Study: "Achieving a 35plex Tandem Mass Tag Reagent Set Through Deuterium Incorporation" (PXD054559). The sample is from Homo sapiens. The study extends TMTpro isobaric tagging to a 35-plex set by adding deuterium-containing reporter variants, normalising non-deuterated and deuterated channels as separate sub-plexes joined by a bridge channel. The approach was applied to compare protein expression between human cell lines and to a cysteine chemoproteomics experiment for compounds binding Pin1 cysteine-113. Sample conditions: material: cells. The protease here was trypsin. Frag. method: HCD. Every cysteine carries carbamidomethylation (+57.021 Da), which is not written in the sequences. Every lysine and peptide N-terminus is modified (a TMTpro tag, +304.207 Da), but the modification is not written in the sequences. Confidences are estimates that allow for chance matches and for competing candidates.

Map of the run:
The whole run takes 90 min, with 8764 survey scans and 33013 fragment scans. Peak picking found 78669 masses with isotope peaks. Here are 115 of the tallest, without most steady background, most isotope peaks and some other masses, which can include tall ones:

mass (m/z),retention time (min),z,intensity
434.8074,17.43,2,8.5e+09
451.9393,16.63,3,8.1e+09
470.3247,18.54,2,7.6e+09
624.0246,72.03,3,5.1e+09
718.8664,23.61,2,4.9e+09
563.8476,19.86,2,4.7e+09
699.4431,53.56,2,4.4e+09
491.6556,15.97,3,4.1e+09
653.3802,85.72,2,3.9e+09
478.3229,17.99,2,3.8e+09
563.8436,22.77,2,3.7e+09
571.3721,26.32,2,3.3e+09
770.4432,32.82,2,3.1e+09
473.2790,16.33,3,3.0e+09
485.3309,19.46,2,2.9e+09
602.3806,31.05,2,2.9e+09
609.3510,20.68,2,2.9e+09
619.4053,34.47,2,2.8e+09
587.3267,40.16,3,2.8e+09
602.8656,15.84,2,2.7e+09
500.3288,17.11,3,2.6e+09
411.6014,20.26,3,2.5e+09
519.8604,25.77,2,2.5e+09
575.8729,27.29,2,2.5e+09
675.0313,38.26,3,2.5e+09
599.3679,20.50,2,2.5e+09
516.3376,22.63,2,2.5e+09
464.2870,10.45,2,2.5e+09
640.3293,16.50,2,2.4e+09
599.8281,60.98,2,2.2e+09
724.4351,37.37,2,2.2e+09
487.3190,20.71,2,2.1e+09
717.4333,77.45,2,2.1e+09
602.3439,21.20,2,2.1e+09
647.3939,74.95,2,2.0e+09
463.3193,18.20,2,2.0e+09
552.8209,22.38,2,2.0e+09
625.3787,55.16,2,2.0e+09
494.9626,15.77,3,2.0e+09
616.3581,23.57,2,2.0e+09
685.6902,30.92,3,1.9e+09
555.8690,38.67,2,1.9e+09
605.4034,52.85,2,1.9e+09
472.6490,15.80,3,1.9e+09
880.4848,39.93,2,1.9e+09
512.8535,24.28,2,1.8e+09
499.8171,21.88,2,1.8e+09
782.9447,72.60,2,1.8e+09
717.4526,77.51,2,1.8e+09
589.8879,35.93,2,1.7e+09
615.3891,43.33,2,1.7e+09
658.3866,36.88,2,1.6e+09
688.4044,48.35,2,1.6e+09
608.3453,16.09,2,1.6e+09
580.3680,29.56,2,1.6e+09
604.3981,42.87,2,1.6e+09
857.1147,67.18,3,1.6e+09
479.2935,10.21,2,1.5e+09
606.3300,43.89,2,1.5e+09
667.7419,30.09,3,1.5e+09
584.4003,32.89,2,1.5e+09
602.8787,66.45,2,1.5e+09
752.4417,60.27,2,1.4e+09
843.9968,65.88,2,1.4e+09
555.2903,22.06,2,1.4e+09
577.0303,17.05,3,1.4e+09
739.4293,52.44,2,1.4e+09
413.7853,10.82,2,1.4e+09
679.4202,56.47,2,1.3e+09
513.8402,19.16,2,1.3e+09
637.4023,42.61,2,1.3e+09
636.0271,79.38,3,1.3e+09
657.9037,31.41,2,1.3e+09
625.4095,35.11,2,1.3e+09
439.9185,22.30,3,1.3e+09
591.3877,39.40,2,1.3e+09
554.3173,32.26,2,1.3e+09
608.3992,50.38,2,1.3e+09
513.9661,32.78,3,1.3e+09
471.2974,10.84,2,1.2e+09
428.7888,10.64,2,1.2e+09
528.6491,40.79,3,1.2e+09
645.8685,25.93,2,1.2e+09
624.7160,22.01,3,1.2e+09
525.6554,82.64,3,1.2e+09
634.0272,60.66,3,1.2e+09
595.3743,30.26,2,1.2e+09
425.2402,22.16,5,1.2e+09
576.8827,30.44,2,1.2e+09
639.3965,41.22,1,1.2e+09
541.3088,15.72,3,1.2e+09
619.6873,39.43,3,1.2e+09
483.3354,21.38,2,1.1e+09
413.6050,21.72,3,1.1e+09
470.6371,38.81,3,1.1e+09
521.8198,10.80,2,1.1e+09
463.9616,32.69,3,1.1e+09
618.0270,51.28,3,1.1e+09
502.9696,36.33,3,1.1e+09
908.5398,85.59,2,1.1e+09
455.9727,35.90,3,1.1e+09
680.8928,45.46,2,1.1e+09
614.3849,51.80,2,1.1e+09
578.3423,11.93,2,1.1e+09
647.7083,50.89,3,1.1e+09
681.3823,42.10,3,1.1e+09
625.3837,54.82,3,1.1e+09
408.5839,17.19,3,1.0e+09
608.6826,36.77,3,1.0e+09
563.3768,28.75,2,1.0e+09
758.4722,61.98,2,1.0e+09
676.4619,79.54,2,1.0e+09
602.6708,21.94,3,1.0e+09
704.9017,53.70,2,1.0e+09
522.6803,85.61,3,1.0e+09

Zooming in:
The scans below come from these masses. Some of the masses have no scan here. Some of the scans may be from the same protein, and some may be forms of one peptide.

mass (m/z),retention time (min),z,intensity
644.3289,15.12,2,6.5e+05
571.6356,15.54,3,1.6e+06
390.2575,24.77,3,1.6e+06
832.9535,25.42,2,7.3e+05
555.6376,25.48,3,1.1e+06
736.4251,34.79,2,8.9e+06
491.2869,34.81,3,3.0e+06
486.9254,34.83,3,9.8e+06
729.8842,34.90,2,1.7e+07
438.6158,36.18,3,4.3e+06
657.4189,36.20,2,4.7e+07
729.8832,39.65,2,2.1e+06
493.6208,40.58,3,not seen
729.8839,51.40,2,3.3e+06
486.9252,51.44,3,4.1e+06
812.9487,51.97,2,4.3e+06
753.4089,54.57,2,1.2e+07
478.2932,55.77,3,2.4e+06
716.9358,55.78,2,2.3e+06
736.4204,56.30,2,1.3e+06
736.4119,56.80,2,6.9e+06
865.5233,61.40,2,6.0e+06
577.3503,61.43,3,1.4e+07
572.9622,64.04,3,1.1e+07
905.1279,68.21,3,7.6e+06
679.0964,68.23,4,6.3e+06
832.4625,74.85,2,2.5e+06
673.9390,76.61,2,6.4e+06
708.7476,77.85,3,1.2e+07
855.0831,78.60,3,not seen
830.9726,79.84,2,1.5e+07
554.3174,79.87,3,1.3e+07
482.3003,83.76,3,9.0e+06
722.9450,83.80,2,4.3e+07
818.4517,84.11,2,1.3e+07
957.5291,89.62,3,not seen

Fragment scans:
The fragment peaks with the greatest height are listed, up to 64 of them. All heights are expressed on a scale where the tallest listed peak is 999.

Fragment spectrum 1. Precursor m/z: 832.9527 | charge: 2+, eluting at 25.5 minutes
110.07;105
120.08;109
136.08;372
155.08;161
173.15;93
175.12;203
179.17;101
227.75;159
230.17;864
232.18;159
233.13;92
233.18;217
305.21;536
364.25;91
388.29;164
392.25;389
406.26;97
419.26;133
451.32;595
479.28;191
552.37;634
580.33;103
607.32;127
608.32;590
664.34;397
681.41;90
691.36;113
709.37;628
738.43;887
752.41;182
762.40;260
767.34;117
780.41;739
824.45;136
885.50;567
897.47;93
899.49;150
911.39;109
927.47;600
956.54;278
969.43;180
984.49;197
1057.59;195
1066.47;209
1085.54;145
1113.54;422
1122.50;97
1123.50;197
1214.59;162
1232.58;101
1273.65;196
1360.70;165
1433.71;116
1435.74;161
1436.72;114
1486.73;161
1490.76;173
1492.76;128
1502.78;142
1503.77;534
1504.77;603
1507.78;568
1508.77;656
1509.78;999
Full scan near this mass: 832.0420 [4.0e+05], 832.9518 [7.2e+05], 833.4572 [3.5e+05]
Peak labels: 120.08: imm. F, 305.21: cleaved tag, 364.25: a1, 392.25: b1, 451.32: y1, 479.28: b2, 552.37: y2, 580.33: a3, 608.32: b3, 681.41: y3, 691.36: b4-H2O, 709.37: b4, 738.43: y4, 752.41: a5, 762.40: b5-H2O, 780.41: b5, 824.45: precursor-NH3++, 885.50: y5, 927.47: b6, 956.54: y6, 984.49: b7, 1057.59: y7, 1085.54: a8, 1113.54: b8, 1214.59: b9, 1273.65: y9
Sequence: SSETAFGETK
Reliability: 0.99
Likely interfering peptide: NMGGPYGGGNYGPGGSGGSGGYGGR (3+, m/z 832.04): 175.12: y1, 607.32: b3, 664.34: b4, 767.34: y9, 1122.50: y14

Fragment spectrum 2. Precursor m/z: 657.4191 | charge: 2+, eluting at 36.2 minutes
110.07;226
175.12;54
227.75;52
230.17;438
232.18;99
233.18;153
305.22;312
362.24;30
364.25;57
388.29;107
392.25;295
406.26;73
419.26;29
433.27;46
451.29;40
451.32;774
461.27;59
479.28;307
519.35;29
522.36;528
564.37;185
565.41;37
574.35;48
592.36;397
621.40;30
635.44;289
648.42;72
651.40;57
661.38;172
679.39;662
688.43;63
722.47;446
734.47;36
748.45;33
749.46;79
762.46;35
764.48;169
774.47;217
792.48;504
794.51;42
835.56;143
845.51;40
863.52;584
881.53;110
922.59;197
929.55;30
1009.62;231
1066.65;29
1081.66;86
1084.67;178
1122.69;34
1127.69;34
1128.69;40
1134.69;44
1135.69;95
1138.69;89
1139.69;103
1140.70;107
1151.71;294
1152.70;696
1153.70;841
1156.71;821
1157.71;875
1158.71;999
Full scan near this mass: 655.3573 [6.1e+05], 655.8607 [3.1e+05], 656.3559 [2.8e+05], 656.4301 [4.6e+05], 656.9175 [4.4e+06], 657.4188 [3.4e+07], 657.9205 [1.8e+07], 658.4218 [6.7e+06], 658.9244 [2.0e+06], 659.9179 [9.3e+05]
Peak labels: 305.22: cleaved tag, 364.25: a1, 392.25: b1, 451.29: a2, 451.32: y1, 461.27: b2-H2O, 479.28: b2, 522.36: y2, 564.37: a3, 574.35: b3-H2O, 592.36: b3, 635.44: y3, 648.42: precursor-H2O++, 651.40: a4, 661.38: b4-H2O, 679.39: b4, 722.47: y4, 764.48: a5, 774.47: b5-H2O, 792.48: b5, 835.56: y5, 845.51: b6-H2O, 863.52: b6, 922.59: y6
Sequence: SSLSLAK
Reliability: 0.99

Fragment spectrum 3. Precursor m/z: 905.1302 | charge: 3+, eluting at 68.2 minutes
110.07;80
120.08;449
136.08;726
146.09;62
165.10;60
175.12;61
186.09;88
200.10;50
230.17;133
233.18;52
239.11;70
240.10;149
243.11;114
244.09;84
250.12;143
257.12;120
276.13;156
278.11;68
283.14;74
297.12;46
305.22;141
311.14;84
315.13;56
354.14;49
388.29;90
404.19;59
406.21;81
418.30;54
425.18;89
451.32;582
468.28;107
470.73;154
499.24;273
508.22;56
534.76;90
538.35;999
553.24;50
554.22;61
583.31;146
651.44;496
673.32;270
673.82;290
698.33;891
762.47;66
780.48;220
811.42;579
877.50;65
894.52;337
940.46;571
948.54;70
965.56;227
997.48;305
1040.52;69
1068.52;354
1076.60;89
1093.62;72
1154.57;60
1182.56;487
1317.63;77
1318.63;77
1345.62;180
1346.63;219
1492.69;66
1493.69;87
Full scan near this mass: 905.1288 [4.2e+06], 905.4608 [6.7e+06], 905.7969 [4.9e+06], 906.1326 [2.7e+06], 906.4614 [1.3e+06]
Peak labels: 120.08: imm. F, 136.08: imm. Y, 186.09: int. AN, 200.10: int. QA, 243.11: int. GAN, 244.09: int. NE, 250.12: int. NY-CO, 257.12: int. QQ, 276.13: int. FQ, 278.11: int. NY, 283.14: int. YF-CO, 297.12: int. ANE-H2O, 305.22: cleaved tag, 311.14: int. YF, 315.13: int. ANE, 404.19: int. FQQ, 425.18: int. NYF, 451.32: y1, 468.28: b1, 538.35: y2, 583.31: b2, 651.44: y3, 698.33: b3, 762.47: y4-H2O, 780.48: y4, 811.42: b4, 877.50: y5-NH3, 894.52: y5, 940.46: b5, 948.54: y6-NH3, 965.56: y6, 997.48: b6, 1040.52: a7, 1068.52: b7, 1076.60: y7-NH3, 1093.62: y7, 1154.57: a8, 1182.56: b8, 1317.63: a9, 1318.63: a9 isotope, 1345.62: b9, 1346.63: b9 isotope, 1492.69: b10, 1493.69: b10 isotope
Sequence: YDDIEGANYFQQANELSK
Reliability: 0.99

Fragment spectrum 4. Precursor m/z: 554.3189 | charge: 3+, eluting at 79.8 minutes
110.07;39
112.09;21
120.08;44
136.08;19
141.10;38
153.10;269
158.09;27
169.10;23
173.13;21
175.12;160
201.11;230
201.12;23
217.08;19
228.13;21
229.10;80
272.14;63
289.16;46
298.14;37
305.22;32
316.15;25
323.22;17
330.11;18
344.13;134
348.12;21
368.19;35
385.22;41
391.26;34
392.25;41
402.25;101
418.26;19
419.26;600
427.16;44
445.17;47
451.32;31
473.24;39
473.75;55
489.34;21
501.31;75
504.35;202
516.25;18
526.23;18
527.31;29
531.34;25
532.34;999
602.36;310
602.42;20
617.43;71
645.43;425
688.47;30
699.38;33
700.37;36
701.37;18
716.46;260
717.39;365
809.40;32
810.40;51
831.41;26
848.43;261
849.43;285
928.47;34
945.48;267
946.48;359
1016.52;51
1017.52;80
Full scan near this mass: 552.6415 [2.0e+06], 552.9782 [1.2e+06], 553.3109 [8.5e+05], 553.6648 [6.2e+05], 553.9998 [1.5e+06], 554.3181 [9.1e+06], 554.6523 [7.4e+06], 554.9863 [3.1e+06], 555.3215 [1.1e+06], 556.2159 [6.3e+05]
Peak labels: 112.09: imm. R-NH3, 141.10: int. AP-CO, 158.09: y1-NH3, 169.10: int. AP, 173.13: int. TV-CO, 175.12: y1, 201.11: int. PM-CO, 201.12: int. TV, 217.08: int. DT, 228.13: int. LN, 229.10: int. PM, 272.14: y2-NH3, 289.16: y2, 298.14: int. DTV-H2O, 305.22: cleaved tag, 316.15: int. DTV, 330.11: int. MDT-H2O, 344.13: int. PMD, 348.12: int. MDT, 385.22: y3-NH3, 391.26: a1, 402.25: y3, 419.26: b1, 445.17: int. PMDT, 473.24: y8++, 501.31: y4, 504.35: a2, 532.34: b2, 602.36: y5, 617.43: a3, 645.43: b3, 688.47: a4, 699.38: y6-H2O, 716.46: b4, 717.39: y6, 848.43: y7, 849.43: y7 isotope, 945.48: y8, 1016.52: y9
Sequence: NLLAPMDTVLNR
Reliability: 0.99

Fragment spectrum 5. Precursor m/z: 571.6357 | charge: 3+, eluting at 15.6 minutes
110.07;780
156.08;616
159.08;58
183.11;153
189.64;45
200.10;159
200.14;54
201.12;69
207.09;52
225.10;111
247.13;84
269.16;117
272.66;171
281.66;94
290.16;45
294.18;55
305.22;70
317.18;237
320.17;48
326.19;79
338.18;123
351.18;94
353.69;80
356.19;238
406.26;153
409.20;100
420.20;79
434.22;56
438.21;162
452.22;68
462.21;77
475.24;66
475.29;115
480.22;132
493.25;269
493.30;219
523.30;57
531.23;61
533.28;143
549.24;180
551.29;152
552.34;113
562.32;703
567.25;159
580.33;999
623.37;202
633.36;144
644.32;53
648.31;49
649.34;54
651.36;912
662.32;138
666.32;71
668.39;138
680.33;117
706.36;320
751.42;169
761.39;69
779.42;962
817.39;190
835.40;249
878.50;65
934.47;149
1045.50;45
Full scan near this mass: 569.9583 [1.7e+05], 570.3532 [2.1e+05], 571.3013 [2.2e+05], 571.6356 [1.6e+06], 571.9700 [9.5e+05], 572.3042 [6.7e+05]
Peak labels: 110.07: imm. H, 156.08: y1, 159.08: int. SA, 183.11: int. SL-H2O, 200.10: int. AQ, 201.12: int. SL, 207.09: int. HS-H2O, 225.10: int. HS, 247.13: y4++, 269.16: y2, 305.22: cleaved tag, 338.18: y3-H2O, 351.18: int. GGVH, 353.69: y7++, 356.19: y3, 406.26: b1, 409.20: y8-H2O++, 475.24: y4-H2O, 475.29: b2-H2O, 493.25: y4, 493.30: b2, 552.34: a3, 562.32: b3-H2O, 580.33: b3, 623.37: a4, 633.36: b4-H2O, 649.34: y6, 651.36: b4, 706.36: y7, 751.42: a5, 779.42: b5, 817.39: y8-H2O, 835.40: y8, 878.50: b6, 934.47: y9, 1045.50: y10-NH3
Sequence: TSSAQVEGGVHSLH
Reliability: 0.99

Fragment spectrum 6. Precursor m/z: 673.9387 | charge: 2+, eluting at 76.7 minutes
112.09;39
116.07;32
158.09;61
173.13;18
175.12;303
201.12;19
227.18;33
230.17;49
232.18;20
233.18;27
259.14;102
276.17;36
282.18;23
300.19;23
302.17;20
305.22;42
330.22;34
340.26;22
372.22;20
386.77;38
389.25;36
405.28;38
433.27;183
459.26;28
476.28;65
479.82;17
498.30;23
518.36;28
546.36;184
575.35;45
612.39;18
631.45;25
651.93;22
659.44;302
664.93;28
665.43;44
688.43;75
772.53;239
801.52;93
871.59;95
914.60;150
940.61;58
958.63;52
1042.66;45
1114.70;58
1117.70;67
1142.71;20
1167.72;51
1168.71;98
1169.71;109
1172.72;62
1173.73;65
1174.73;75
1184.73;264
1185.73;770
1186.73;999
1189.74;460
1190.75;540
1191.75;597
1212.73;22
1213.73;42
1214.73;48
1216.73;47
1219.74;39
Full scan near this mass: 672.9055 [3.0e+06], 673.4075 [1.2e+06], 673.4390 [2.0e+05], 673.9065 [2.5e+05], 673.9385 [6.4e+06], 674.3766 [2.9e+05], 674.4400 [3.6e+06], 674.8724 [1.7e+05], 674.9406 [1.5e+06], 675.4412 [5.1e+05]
Peak labels: 112.09: imm. R-NH3, 158.09: y1-NH3, 175.12: y1, 259.14: y2-NH3, 276.17: y2, 282.18: int. LVS-H2O, 300.19: int. LVS, 302.17: int. SLT, 305.22: cleaved tag, 340.26: int. LLL, 372.22: y3-NH3, 389.25: y3, 405.28: a1, 433.27: b1, 459.26: y4-NH3, 476.28: y4, 518.36: a2, 546.36: b2, 575.35: y5, 631.45: a3, 659.44: b3, 664.93: precursor-H2O++, 665.43: precursor-H2O++ isotope, 688.43: y6, 772.53: b4, 801.52: y7, 871.59: b5, 914.60: y8, 940.61: b6-H2O, 958.63: b6
Sequence: QLLLVSLTR
Reliability: 0.99

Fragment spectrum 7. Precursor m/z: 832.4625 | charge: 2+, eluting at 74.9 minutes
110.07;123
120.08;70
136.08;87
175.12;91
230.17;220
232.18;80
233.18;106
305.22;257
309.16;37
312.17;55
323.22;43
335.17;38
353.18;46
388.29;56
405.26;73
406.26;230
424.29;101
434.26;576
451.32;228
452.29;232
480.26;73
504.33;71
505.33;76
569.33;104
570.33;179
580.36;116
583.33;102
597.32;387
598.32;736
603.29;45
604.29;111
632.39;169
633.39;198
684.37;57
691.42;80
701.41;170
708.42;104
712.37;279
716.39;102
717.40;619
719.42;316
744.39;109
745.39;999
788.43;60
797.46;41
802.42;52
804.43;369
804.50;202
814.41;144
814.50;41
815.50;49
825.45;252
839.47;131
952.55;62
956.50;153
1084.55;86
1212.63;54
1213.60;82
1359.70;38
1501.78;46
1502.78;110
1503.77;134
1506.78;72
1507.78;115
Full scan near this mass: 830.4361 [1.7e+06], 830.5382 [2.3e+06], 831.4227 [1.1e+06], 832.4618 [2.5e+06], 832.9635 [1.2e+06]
Peak labels: 120.08: imm. F, 305.22: cleaved tag, 424.29: a1, 451.32: y1, 452.29: b1, 580.36: y2, 583.33: b2, 684.37: a3, 708.42: y3, 712.37: b3, 797.46: a4, 825.45: b4, 839.47: y4, 952.55: y5, 956.50: b5, 1084.55: b6, 1212.63: y7, 1213.60: b7
Sequence: FMELMQEK
Reliability: 0.90

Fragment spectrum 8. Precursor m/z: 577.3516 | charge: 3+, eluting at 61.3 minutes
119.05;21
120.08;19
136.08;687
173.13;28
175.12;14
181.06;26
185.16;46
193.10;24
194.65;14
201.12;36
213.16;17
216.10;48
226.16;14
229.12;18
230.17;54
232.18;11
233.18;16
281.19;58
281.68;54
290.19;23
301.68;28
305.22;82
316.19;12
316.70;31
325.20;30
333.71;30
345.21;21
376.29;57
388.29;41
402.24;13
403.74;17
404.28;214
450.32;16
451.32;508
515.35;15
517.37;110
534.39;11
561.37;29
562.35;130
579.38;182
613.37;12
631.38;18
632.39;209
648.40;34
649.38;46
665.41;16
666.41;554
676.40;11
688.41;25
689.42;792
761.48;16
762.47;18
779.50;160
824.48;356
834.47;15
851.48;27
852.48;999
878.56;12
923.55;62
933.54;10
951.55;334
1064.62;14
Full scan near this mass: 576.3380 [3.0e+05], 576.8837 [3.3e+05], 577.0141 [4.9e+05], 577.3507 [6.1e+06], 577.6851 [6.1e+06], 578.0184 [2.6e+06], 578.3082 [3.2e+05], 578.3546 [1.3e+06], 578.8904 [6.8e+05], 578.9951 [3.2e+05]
Peak labels: 136.08: imm. Y, 173.13: int. IS-CO, 185.16: int. VI-CO, 201.12: int. IS, 213.16: int. VI, 216.10: int. SQ, 226.16: y1++, 229.12: int. LD, 281.68: y2-NH3++, 290.19: y2++, 305.22: cleaved tag, 325.20: y3-NH3++, 333.71: y3++, 376.29: a1, 404.28: b1, 451.32: y1, 517.37: b2, 561.37: y2-H2O, 562.35: y2-NH3, 579.38: y2, 632.39: b3, 648.40: y3-H2O, 649.38: y3-NH3, 666.41: y3, 689.42: b4, 761.48: y4-H2O, 762.47: y4-NH3, 779.50: y4, 824.48: a5, 834.47: b5-H2O, 852.48: b5, 878.56: y5, 923.55: a6, 933.54: b6-H2O, 951.55: b6, 1064.62: b7
Sequence: VLDGYVISQK
Reliability: 0.99

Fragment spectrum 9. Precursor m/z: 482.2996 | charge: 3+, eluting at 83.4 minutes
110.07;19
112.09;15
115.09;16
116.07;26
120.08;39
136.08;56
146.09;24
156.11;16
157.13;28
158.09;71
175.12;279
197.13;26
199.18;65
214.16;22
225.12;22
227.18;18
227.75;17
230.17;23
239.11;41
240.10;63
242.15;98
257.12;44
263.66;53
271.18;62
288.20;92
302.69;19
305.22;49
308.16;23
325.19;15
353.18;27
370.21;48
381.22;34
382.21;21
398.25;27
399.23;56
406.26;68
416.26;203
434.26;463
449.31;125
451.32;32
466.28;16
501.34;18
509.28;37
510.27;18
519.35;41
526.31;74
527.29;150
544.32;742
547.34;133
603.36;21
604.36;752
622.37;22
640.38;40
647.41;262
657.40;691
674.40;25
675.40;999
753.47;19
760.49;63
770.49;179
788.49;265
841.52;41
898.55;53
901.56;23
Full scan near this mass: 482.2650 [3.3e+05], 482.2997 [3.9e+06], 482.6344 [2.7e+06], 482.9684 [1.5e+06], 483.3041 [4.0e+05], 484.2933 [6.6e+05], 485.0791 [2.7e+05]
Peak labels: 112.09: imm. R-NH3, 158.09: y1-NH3, 175.12: y1, 199.18: int. LL-CO, 214.16: int. LQ-CO, 227.18: int. LL, 242.15: int. LQ, 257.12: int. QQ, 271.18: y2-NH3, 288.20: y2, 305.22: cleaved tag, 370.21: int. LQQ, 398.25: y3-H2O, 399.23: y3-NH3, 406.26: a1, 416.26: y3, 434.26: b1, 519.35: a2, 526.31: y4-H2O, 527.29: y4-NH3, 544.32: y4, 547.34: b2, 604.36: b3, 640.38: y5-NH3, 647.41: a4, 657.40: y5, 675.40: b4, 753.47: y6-NH3, 760.49: a5, 770.49: y6, 788.49: b5, 841.52: y7, 898.55: y8, 901.56: b6
Sequence: EIGALLQQLR
Reliability: 0.99

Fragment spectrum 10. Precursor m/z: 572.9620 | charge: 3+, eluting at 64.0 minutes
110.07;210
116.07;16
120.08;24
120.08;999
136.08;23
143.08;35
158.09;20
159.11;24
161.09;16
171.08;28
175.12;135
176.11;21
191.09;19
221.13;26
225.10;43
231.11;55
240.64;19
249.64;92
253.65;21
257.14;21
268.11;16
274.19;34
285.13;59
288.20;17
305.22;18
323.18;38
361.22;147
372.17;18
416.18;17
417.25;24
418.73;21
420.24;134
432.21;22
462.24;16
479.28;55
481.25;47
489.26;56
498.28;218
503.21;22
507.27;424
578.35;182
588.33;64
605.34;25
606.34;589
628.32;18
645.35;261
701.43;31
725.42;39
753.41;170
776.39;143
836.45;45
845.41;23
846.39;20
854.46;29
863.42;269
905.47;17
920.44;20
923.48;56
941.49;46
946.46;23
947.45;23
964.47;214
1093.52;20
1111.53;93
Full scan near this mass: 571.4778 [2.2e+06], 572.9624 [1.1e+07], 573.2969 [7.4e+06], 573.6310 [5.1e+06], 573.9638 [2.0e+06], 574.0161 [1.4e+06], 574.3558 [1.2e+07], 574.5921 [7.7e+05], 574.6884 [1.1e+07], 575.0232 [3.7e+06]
Peak labels: 110.07: imm. H, 120.08: imm. F, 158.09: y1-NH3, 175.12: y1, 225.10: int. HS, 240.64: y4-H2O++, 249.64: y4++, 257.14: int. FH-CO, 274.19: y2, 285.13: int. FH, 305.22: cleaved tag, 323.18: y5++, 361.22: y3, 372.17: int. FHS, 416.18: int. MFH, 420.24: b1, 432.21: y7++, 479.28: a2, 481.25: y4-NH3, 489.26: b2-H2O, 498.28: y4, 503.21: int. SMFH, 507.27: b2, 578.35: a3, 588.33: b3-H2O, 606.34: b3, 628.32: y5-NH3, 645.35: y5, 725.42: a4, 753.41: b4, 776.39: y6, 836.45: b5-H2O, 845.41: y7-H2O, 846.39: y7-NH3, 854.46: b5, 863.42: y7, 923.48: b6-H2O, 941.49: b6, 946.46: y8-H2O, 947.45: y8-NH3, 964.47: y8, 1093.52: y9-H2O, 1111.53: y9
Sequence: DSVFTSMFHSVR
Reliability: 0.99

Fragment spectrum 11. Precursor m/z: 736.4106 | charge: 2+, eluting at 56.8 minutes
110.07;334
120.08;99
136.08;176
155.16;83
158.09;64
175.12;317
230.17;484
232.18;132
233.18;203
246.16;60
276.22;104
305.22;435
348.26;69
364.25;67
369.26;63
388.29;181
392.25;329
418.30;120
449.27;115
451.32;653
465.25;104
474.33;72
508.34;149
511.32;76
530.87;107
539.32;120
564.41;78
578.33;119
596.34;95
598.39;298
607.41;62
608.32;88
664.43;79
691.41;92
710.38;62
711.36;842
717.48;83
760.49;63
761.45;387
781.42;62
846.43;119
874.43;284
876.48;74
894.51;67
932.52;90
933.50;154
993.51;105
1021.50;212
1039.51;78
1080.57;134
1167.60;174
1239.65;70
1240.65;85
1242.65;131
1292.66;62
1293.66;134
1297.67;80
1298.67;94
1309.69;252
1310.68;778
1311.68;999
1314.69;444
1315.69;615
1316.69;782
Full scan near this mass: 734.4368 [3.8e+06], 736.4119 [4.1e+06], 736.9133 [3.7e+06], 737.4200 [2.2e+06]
Peak labels: 136.08: imm. Y, 158.09: y1-NH3, 175.12: y1, 246.16: y2, 305.22: cleaved tag, 465.25: b1, 578.33: b2, 691.41: b3, 710.38: y6, 781.42: y7, 894.51: y8, 932.52: b6-H2O
Sequence: CLLASTYLAR
Reliability: 0.90

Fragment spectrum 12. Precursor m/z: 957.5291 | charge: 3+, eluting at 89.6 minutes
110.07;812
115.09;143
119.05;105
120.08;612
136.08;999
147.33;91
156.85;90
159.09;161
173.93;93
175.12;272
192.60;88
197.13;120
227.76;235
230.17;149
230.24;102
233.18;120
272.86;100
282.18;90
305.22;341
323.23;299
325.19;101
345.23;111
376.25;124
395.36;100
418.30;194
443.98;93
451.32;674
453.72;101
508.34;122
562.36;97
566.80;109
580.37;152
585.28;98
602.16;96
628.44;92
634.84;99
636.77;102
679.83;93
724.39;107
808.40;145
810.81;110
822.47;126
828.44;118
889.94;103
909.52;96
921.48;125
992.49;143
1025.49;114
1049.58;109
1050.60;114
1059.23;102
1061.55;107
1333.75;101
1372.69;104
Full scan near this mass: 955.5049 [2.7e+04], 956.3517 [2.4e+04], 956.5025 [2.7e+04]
Peak labels: no ion series assigned
Sequence: unassigned

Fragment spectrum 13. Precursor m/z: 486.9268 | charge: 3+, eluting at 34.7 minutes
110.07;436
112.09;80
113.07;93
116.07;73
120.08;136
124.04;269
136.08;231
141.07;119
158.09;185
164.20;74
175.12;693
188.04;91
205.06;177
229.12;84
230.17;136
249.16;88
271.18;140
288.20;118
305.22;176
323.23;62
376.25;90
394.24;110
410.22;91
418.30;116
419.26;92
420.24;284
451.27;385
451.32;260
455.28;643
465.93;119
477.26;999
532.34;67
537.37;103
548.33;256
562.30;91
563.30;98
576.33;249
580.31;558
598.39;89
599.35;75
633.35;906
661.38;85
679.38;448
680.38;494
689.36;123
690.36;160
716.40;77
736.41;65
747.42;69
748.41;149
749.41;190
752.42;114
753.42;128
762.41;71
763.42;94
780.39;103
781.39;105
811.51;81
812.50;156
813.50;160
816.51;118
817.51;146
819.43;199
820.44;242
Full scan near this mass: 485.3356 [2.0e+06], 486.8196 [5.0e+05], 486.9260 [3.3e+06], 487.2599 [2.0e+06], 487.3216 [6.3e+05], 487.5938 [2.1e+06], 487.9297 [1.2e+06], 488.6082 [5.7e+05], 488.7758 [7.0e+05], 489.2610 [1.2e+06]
Peak labels: 112.09: imm. R-NH3, 136.08: imm. Y, 158.09: y1-NH3, 175.12: y1, 205.06: int. GM(+15.99), 229.12: int. VE, 271.18: y2-NH3, 288.20: y2, 305.22: cleaved tag, 420.24: b1, 451.27: y3, 477.26: b2, 548.33: a3, 562.30: y4-H2O, 576.33: b3, 580.31: y4, 633.35: b4, 679.38: y5, 716.40: b5-CH4SO, 780.39: b5, 819.43: y7-CH4SO
Sequence: DGVGM(+15.99)VEYLR
Reliability: 0.99

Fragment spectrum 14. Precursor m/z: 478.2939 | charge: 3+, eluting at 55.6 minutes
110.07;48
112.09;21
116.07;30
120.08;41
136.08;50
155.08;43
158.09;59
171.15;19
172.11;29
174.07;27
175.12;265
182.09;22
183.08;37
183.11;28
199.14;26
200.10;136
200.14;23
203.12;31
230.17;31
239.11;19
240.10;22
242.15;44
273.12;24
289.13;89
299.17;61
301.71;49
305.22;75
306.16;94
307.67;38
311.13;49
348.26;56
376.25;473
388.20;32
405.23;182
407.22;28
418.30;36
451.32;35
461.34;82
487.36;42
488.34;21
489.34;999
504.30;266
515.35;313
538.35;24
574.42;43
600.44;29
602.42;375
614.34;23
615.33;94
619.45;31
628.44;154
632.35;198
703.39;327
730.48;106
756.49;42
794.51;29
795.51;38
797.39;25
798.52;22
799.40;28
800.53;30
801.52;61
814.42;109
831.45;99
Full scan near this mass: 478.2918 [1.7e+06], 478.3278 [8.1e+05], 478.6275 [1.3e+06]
Peak labels: 112.09: imm. R-NH3, 158.09: y1-NH3, 171.15: int. VV-CO, 172.11: int. QA-CO, 175.12: y1, 199.14: int. VV, 200.10: int. QA, 203.12: y3++, 242.15: int. LQ, 289.13: y2-NH3, 299.17: int. AQV, 305.22: cleaved tag, 306.16: y2, 348.26: a1, 376.25: b1, 388.20: y3-NH3, 405.23: y3, 461.34: a2, 489.34: b2, 504.30: y4, 574.42: a3, 602.42: b3, 615.33: y5-NH3, 632.35: y5, 703.39: y6, 730.48: b4, 801.52: b5, 814.42: y7-NH3, 831.45: y7
Sequence: ALLQAQVVMR
Reliability: 0.99

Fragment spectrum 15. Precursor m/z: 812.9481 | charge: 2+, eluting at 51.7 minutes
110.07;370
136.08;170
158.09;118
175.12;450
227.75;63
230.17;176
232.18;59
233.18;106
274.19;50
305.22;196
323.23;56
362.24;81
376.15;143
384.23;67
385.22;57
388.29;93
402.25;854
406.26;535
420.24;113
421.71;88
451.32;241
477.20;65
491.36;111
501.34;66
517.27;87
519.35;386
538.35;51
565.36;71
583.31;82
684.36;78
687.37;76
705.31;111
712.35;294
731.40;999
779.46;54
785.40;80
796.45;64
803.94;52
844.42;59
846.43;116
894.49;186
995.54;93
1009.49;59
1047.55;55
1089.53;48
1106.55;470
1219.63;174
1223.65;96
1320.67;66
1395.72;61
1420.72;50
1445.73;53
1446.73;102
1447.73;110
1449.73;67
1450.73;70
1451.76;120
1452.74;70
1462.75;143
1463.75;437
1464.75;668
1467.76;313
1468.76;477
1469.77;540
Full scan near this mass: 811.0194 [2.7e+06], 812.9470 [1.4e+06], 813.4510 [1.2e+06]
Peak labels: 136.08: imm. Y, 158.09: y1-NH3, 175.12: y1, 274.19: y2, 305.22: cleaved tag, 376.15: int. PYD, 384.23: y3-H2O, 385.22: y3-NH3, 402.25: y3, 406.26: b1, 477.20: int. PYDT, 491.36: a2, 501.34: b2-H2O, 517.27: y4, 519.35: b2, 705.31: int. PYDTLD, 731.40: y6, 779.46: b4, 803.94: precursor-H2O++, 846.43: y7, 894.49: b5, 995.54: b6, 1009.49: y8, 1089.53: y9-NH3, 1106.55: y9, 1219.63: y10, 1223.65: b8
Sequence: TLPYDTLDQVR
Reliability: 0.99

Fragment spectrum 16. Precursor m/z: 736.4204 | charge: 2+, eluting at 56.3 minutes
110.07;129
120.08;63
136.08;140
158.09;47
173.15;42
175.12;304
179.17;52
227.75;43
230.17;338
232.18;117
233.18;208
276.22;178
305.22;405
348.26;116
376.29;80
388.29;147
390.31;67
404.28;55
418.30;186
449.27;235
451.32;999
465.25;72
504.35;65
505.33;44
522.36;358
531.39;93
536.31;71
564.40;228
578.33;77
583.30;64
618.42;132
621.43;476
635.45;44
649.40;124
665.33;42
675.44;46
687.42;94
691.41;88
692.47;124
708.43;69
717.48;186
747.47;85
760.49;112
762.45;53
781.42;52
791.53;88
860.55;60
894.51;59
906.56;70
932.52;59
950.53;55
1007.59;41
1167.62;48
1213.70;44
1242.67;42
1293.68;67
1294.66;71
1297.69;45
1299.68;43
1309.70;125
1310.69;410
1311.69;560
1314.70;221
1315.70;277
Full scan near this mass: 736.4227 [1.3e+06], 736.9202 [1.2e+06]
The same precursor as scan 11 and at about the same time. The peaks in common include scan 11's b1, b2, b3, y1, y7 and y8.
Peak labels: 136.08: imm. Y, 158.09: y1-NH3, 175.12: y1, 305.22: cleaved tag, 465.25: b1, 578.33: b2, 691.41: b3, 762.45: b4, 781.42: y7, 894.51: y8, 932.52: b6-H2O, 950.53: b6, 1007.59: y9
Sequence: CLLASTYLAR
Reliability: 0.90

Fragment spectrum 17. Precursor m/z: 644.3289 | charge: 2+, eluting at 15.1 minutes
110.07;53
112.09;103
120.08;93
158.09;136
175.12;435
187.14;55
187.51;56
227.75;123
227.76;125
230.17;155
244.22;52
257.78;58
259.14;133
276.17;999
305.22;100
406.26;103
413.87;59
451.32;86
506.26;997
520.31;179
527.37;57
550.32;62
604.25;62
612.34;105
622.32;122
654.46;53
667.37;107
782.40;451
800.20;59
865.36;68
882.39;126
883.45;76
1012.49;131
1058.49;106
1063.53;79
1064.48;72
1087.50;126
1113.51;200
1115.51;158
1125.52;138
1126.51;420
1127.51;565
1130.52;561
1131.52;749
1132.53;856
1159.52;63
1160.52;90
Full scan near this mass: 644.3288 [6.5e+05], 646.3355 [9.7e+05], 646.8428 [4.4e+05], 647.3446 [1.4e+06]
Peak labels: 112.09: imm. R-NH3, 120.08: imm. F, 158.09: y1-NH3, 175.12: y1, 259.14: y2-NH3, 276.17: y2, 305.22: cleaved tag, 406.26: b1, 506.26: y4, 520.31: b2, 604.25: y5-NH3, 667.37: b3, 782.40: b4, 865.36: y7-NH3, 882.39: y7, 883.45: b5, 1012.49: b6
Sequence: TNFDTETR
Reliability: 0.99

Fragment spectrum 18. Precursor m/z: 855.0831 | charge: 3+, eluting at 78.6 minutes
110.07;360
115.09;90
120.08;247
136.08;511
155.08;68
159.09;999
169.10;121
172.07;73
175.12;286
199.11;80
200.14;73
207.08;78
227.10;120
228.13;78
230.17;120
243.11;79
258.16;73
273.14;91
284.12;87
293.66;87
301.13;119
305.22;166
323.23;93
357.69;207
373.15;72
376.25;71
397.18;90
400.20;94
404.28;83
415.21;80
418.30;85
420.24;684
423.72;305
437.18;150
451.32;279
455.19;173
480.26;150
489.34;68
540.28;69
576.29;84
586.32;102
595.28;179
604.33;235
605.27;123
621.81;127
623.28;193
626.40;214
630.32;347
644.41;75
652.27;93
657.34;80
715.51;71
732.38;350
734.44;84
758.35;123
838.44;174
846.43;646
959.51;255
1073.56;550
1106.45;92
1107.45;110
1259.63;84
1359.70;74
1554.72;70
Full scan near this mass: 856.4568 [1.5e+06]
Peak labels: 136.08: imm. Y, 155.08: int. GP, 159.09: imm. W, 169.10: int. PA, 172.07: int. NG, 199.11: int. PE-CO, 200.14: int. NI-CO, 207.08: y2, 227.10: int. PE, 228.13: int. NI, 243.11: int. QN, 273.14: int. NW-CO, 284.12: int. PEG, 301.13: int. NW, 305.22: cleaved tag, 400.20: int. NWV, 420.24: b1, 455.19: int. PEGGGG, 540.28: int. PSQNI, 586.32: b3-H2O, 604.33: b3, 652.27: y6, 732.38: b4, 846.43: b5, 959.51: b6, 1073.56: b7, 1106.45: y12, 1107.45: y12 isotope, 1259.63: b8
Sequence: DPSQNINWVVPEGGGGPAYNGM
Reliability: 0.90

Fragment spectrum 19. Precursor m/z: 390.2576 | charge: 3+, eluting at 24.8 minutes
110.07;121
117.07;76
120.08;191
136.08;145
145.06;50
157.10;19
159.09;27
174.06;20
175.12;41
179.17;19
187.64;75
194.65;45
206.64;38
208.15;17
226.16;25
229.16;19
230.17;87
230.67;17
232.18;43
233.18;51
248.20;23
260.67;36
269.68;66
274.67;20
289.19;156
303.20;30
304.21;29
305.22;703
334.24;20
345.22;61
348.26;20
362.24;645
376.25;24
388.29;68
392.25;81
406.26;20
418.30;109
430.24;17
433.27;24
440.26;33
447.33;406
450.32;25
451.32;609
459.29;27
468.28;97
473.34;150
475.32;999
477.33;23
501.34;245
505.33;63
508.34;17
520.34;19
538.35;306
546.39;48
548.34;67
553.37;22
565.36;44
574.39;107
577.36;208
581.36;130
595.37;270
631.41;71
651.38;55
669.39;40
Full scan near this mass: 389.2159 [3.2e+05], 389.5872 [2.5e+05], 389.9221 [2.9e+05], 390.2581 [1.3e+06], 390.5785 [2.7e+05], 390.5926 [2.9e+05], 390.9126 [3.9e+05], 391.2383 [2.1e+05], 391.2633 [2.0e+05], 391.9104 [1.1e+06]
Peak labels: no ion series assigned
Sequence: none found

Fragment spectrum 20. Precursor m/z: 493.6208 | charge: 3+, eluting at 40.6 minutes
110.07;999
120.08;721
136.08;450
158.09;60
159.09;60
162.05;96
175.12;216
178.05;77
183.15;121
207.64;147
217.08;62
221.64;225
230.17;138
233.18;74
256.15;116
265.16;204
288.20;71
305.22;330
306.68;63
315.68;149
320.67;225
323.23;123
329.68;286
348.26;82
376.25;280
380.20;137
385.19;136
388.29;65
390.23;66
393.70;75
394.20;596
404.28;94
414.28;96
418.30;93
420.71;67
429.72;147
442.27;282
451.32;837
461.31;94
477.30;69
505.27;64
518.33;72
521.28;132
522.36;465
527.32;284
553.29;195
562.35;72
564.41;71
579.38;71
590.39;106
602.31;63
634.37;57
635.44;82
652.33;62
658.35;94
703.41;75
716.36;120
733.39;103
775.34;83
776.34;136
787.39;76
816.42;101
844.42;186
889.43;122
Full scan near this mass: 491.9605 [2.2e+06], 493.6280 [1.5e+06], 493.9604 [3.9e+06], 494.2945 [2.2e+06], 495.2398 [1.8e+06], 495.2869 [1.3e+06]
Peak labels: 120.08: imm. F, 158.09: y1-NH3, 175.12: y1, 305.22: cleaved tag, 461.31: b2, 518.33: b3, 521.28: y5, 634.37: y6, 703.41: b5
Sequence: GVGGQAALFAAGR
Reliability: 0.90

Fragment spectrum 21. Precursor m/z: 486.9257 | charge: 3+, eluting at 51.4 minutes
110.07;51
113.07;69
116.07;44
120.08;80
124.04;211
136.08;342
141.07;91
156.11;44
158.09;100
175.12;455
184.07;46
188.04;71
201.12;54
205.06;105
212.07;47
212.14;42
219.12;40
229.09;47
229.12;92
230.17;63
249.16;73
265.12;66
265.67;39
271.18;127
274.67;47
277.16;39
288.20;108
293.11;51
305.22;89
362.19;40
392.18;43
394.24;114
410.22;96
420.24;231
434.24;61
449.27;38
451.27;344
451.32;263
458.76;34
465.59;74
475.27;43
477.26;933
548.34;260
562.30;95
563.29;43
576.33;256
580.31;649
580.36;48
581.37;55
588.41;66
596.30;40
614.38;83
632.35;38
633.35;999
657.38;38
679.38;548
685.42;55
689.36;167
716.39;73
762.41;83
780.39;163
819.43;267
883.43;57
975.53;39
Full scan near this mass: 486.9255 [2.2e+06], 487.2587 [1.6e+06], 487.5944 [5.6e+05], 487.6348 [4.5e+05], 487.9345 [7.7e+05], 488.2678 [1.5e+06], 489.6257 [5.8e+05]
The same precursor as scan 13, but 17 min later. Shared peaks include scan 13's b3, b4, b5, y1, y2, y3, y4 and y5.
Peak labels: 136.08: imm. Y, 158.09: y1-NH3, 175.12: y1, 201.12: int. VE-CO, 205.06: int. GM(+15.99), 229.12: int. VE, 249.16: int. YL-CO, 265.12: int. EY-CO, 271.18: y2-NH3, 277.16: int. YL, 288.20: y2, 293.11: int. EY, 305.22: cleaved tag, 392.18: int. VEY, 420.24: b1, 434.24: y3-NH3, 449.27: a2, 451.27: y3, 465.59: precursor-CH4SO+++, 477.26: b2, 548.34: a3, 562.30: y4-H2O, 576.33: b3, 580.31: y4, 633.35: b4, 679.38: y5, 716.39: b5-CH4SO, 762.41: y6-CH4SO, 780.39: b5, 819.43: y7-CH4SO, 883.43: y7, 975.53: y9-CH4SO
Sequence: DGVGM(+15.99)VEYLR
Reliability: 0.99

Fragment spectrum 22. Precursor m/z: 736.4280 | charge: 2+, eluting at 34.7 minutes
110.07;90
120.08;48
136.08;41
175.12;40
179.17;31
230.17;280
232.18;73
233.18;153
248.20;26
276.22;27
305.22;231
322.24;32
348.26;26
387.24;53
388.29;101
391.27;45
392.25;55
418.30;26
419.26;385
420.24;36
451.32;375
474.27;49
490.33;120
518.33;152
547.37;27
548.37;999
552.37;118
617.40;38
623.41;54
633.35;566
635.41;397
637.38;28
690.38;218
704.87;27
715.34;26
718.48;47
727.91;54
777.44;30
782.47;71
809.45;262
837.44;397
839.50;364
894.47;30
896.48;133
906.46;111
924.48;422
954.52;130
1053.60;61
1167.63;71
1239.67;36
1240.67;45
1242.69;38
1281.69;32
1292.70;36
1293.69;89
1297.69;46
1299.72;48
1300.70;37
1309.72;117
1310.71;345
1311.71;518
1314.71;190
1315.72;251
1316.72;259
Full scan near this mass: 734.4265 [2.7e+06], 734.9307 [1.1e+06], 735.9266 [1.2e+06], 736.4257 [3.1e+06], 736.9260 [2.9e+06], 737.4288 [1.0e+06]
Peak labels: 120.08: imm. F, 305.22: cleaved tag, 391.27: a1, 419.26: b1, 451.32: y1, 490.33: a2, 518.33: b2, 548.37: y2, 617.40: y3-H2O, 633.35: b3, 635.41: y3, 690.38: b4, 727.91: precursor-NH3++, 782.47: y4, 809.45: a5, 837.44: b5, 839.50: y5, 896.48: a6, 906.46: b6-H2O, 924.48: b6, 954.52: y6, 1053.60: y7
Sequence: NVDGFSPK
Reliability: 0.99

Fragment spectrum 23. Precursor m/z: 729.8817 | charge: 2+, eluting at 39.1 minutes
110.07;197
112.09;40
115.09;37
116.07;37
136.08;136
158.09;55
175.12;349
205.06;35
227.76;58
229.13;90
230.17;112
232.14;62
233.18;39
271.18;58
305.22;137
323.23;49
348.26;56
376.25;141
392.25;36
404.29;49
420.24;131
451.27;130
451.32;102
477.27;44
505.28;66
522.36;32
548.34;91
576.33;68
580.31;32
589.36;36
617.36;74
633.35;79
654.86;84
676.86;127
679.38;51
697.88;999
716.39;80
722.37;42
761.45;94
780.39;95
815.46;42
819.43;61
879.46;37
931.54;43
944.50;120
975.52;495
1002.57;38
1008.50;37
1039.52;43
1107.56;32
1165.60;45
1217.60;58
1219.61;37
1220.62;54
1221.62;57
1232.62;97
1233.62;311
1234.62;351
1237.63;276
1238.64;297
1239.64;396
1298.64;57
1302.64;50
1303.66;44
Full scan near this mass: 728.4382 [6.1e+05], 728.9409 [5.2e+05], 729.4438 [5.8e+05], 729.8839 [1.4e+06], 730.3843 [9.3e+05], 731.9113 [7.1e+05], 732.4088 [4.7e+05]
The same neutral mass as scan 21, at another charge, but 12 min earlier. Recurring here: scan 21's b2, b3, b4, b5, y1, y3, y4 and y5.
Peak labels: 112.09: imm. R-NH3, 136.08: imm. Y, 158.09: y1-NH3, 175.12: y1, 271.18: y2-NH3, 305.22: cleaved tag, 392.25: a1, 420.24: b1, 451.27: y3, 477.27: b2, 548.34: a3, 576.33: b3, 580.31: y4, 633.35: b4, 679.38: y5, 697.88: precursor-CH4SO++, 716.39: b5-CH4SO, 780.39: b5, 815.46: b6-CH4SO, 819.43: y7-CH4SO, 879.46: b6, 944.50: b7-CH4SO, 975.52: y9-CH4SO, 1008.50: b7, 1039.52: y9, 1107.56: b8-CH4SO
Sequence: DGVGM(+15.99)VEYLR
Reliability: 0.99

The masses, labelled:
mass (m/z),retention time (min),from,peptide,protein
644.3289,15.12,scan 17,TNFDTETR,CEP97
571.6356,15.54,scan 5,TSSAQVEGGVHSLH,IMPDH2
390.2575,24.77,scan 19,unknown,-
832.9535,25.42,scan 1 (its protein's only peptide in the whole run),SSETAFGETK,AZI2 (rests on one peptide)
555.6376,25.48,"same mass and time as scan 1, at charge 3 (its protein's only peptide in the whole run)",SSETAFGETK,AZI2 (rests on one peptide)
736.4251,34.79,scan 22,NVDGFSPK,TRNT1
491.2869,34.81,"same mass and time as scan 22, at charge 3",NVDGFSPK,TRNT1
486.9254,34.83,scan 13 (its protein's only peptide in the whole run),DGVGM(+15.99)VEYLR,SRSF9 (rests on one peptide)
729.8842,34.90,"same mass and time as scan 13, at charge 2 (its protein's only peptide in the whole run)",DGVGM(+15.99)VEYLR,SRSF9 (rests on one peptide)
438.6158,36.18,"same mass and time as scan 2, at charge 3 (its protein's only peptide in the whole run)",SSLSLAK,ARHGEF2 (rests on one peptide)
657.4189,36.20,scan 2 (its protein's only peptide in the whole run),SSLSLAK,ARHGEF2 (rests on one peptide)
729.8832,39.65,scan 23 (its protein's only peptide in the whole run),DGVGM(+15.99)VEYLR,SRSF9 (rests on one peptide)
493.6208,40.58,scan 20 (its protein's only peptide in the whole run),GVGGQAALFAAGR,SCRIB (rests on one peptide)
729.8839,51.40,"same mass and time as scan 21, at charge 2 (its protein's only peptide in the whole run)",DGVGM(+15.99)VEYLR,SRSF9 (rests on one peptide)
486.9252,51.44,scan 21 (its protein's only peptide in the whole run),DGVGM(+15.99)VEYLR,SRSF9 (rests on one peptide)
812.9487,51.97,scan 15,TLPYDTLDQVR,NDUFS1
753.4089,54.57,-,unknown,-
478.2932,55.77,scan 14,ALLQAQVVMR,CSTF2 (or a close relative)
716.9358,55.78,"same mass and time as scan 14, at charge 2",ALLQAQVVMR,CSTF2 (or a close relative)
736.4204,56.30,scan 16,CLLASTYLAR,USP24
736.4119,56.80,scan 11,CLLASTYLAR,USP24
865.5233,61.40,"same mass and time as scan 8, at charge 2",VLDGYVISQK,CEP97
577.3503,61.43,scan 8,VLDGYVISQK,CEP97
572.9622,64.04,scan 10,DSVFTSMFHSVR,URB2
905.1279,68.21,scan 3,YDDIEGANYFQQANELSK,NDUFS1
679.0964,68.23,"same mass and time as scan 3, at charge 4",YDDIEGANYFQQANELSK,NDUFS1
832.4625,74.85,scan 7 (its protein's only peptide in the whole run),FMELMQEK,GOLGA2 (rests on one peptide)
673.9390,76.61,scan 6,QLLLVSLTR,URB2
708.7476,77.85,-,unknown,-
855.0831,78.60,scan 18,DPSQNINWVVPEGGGGPAYNGM,ETFDH
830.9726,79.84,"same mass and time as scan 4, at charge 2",NLLAPMDTVLNR,URB2
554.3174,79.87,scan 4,NLLAPMDTVLNR,URB2
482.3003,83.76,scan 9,EIGALLQQLR,TRNT1
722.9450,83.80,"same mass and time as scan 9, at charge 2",EIGALLQQLR,TRNT1
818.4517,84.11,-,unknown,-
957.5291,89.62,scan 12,unknown,-

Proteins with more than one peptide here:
- Scans 3 and 15: 2 peptides of NADH-ubiquinone oxidoreductase 75 kDa subunit, mitochondrial (NDUFS1, P28331). These scans cover residues 633-643 and 656-673 of its 727 residues.
- Scans 4, 6 and 10: 3 peptides of Unhealthy ribosome biogenesis protein 2 homolog (URB2, Q14146). These scans cover residues 273-284, 1054-1062 and 1196-1207 of its 1524 residues.
- Scans 8 and 17: 2 peptides of Centrosomal protein of 97 kDa (CEP97, Q8IW35). These scans cover residues 232-241 and 789-796 of its 865 residues.
- Scans 9 and 22: 2 peptides of CCA tRNA nucleotidyltransferase 1, mitochondrial (TRNT1, Q96Q11). These scans cover residues 284-291 and 403-412 of its 434 residues.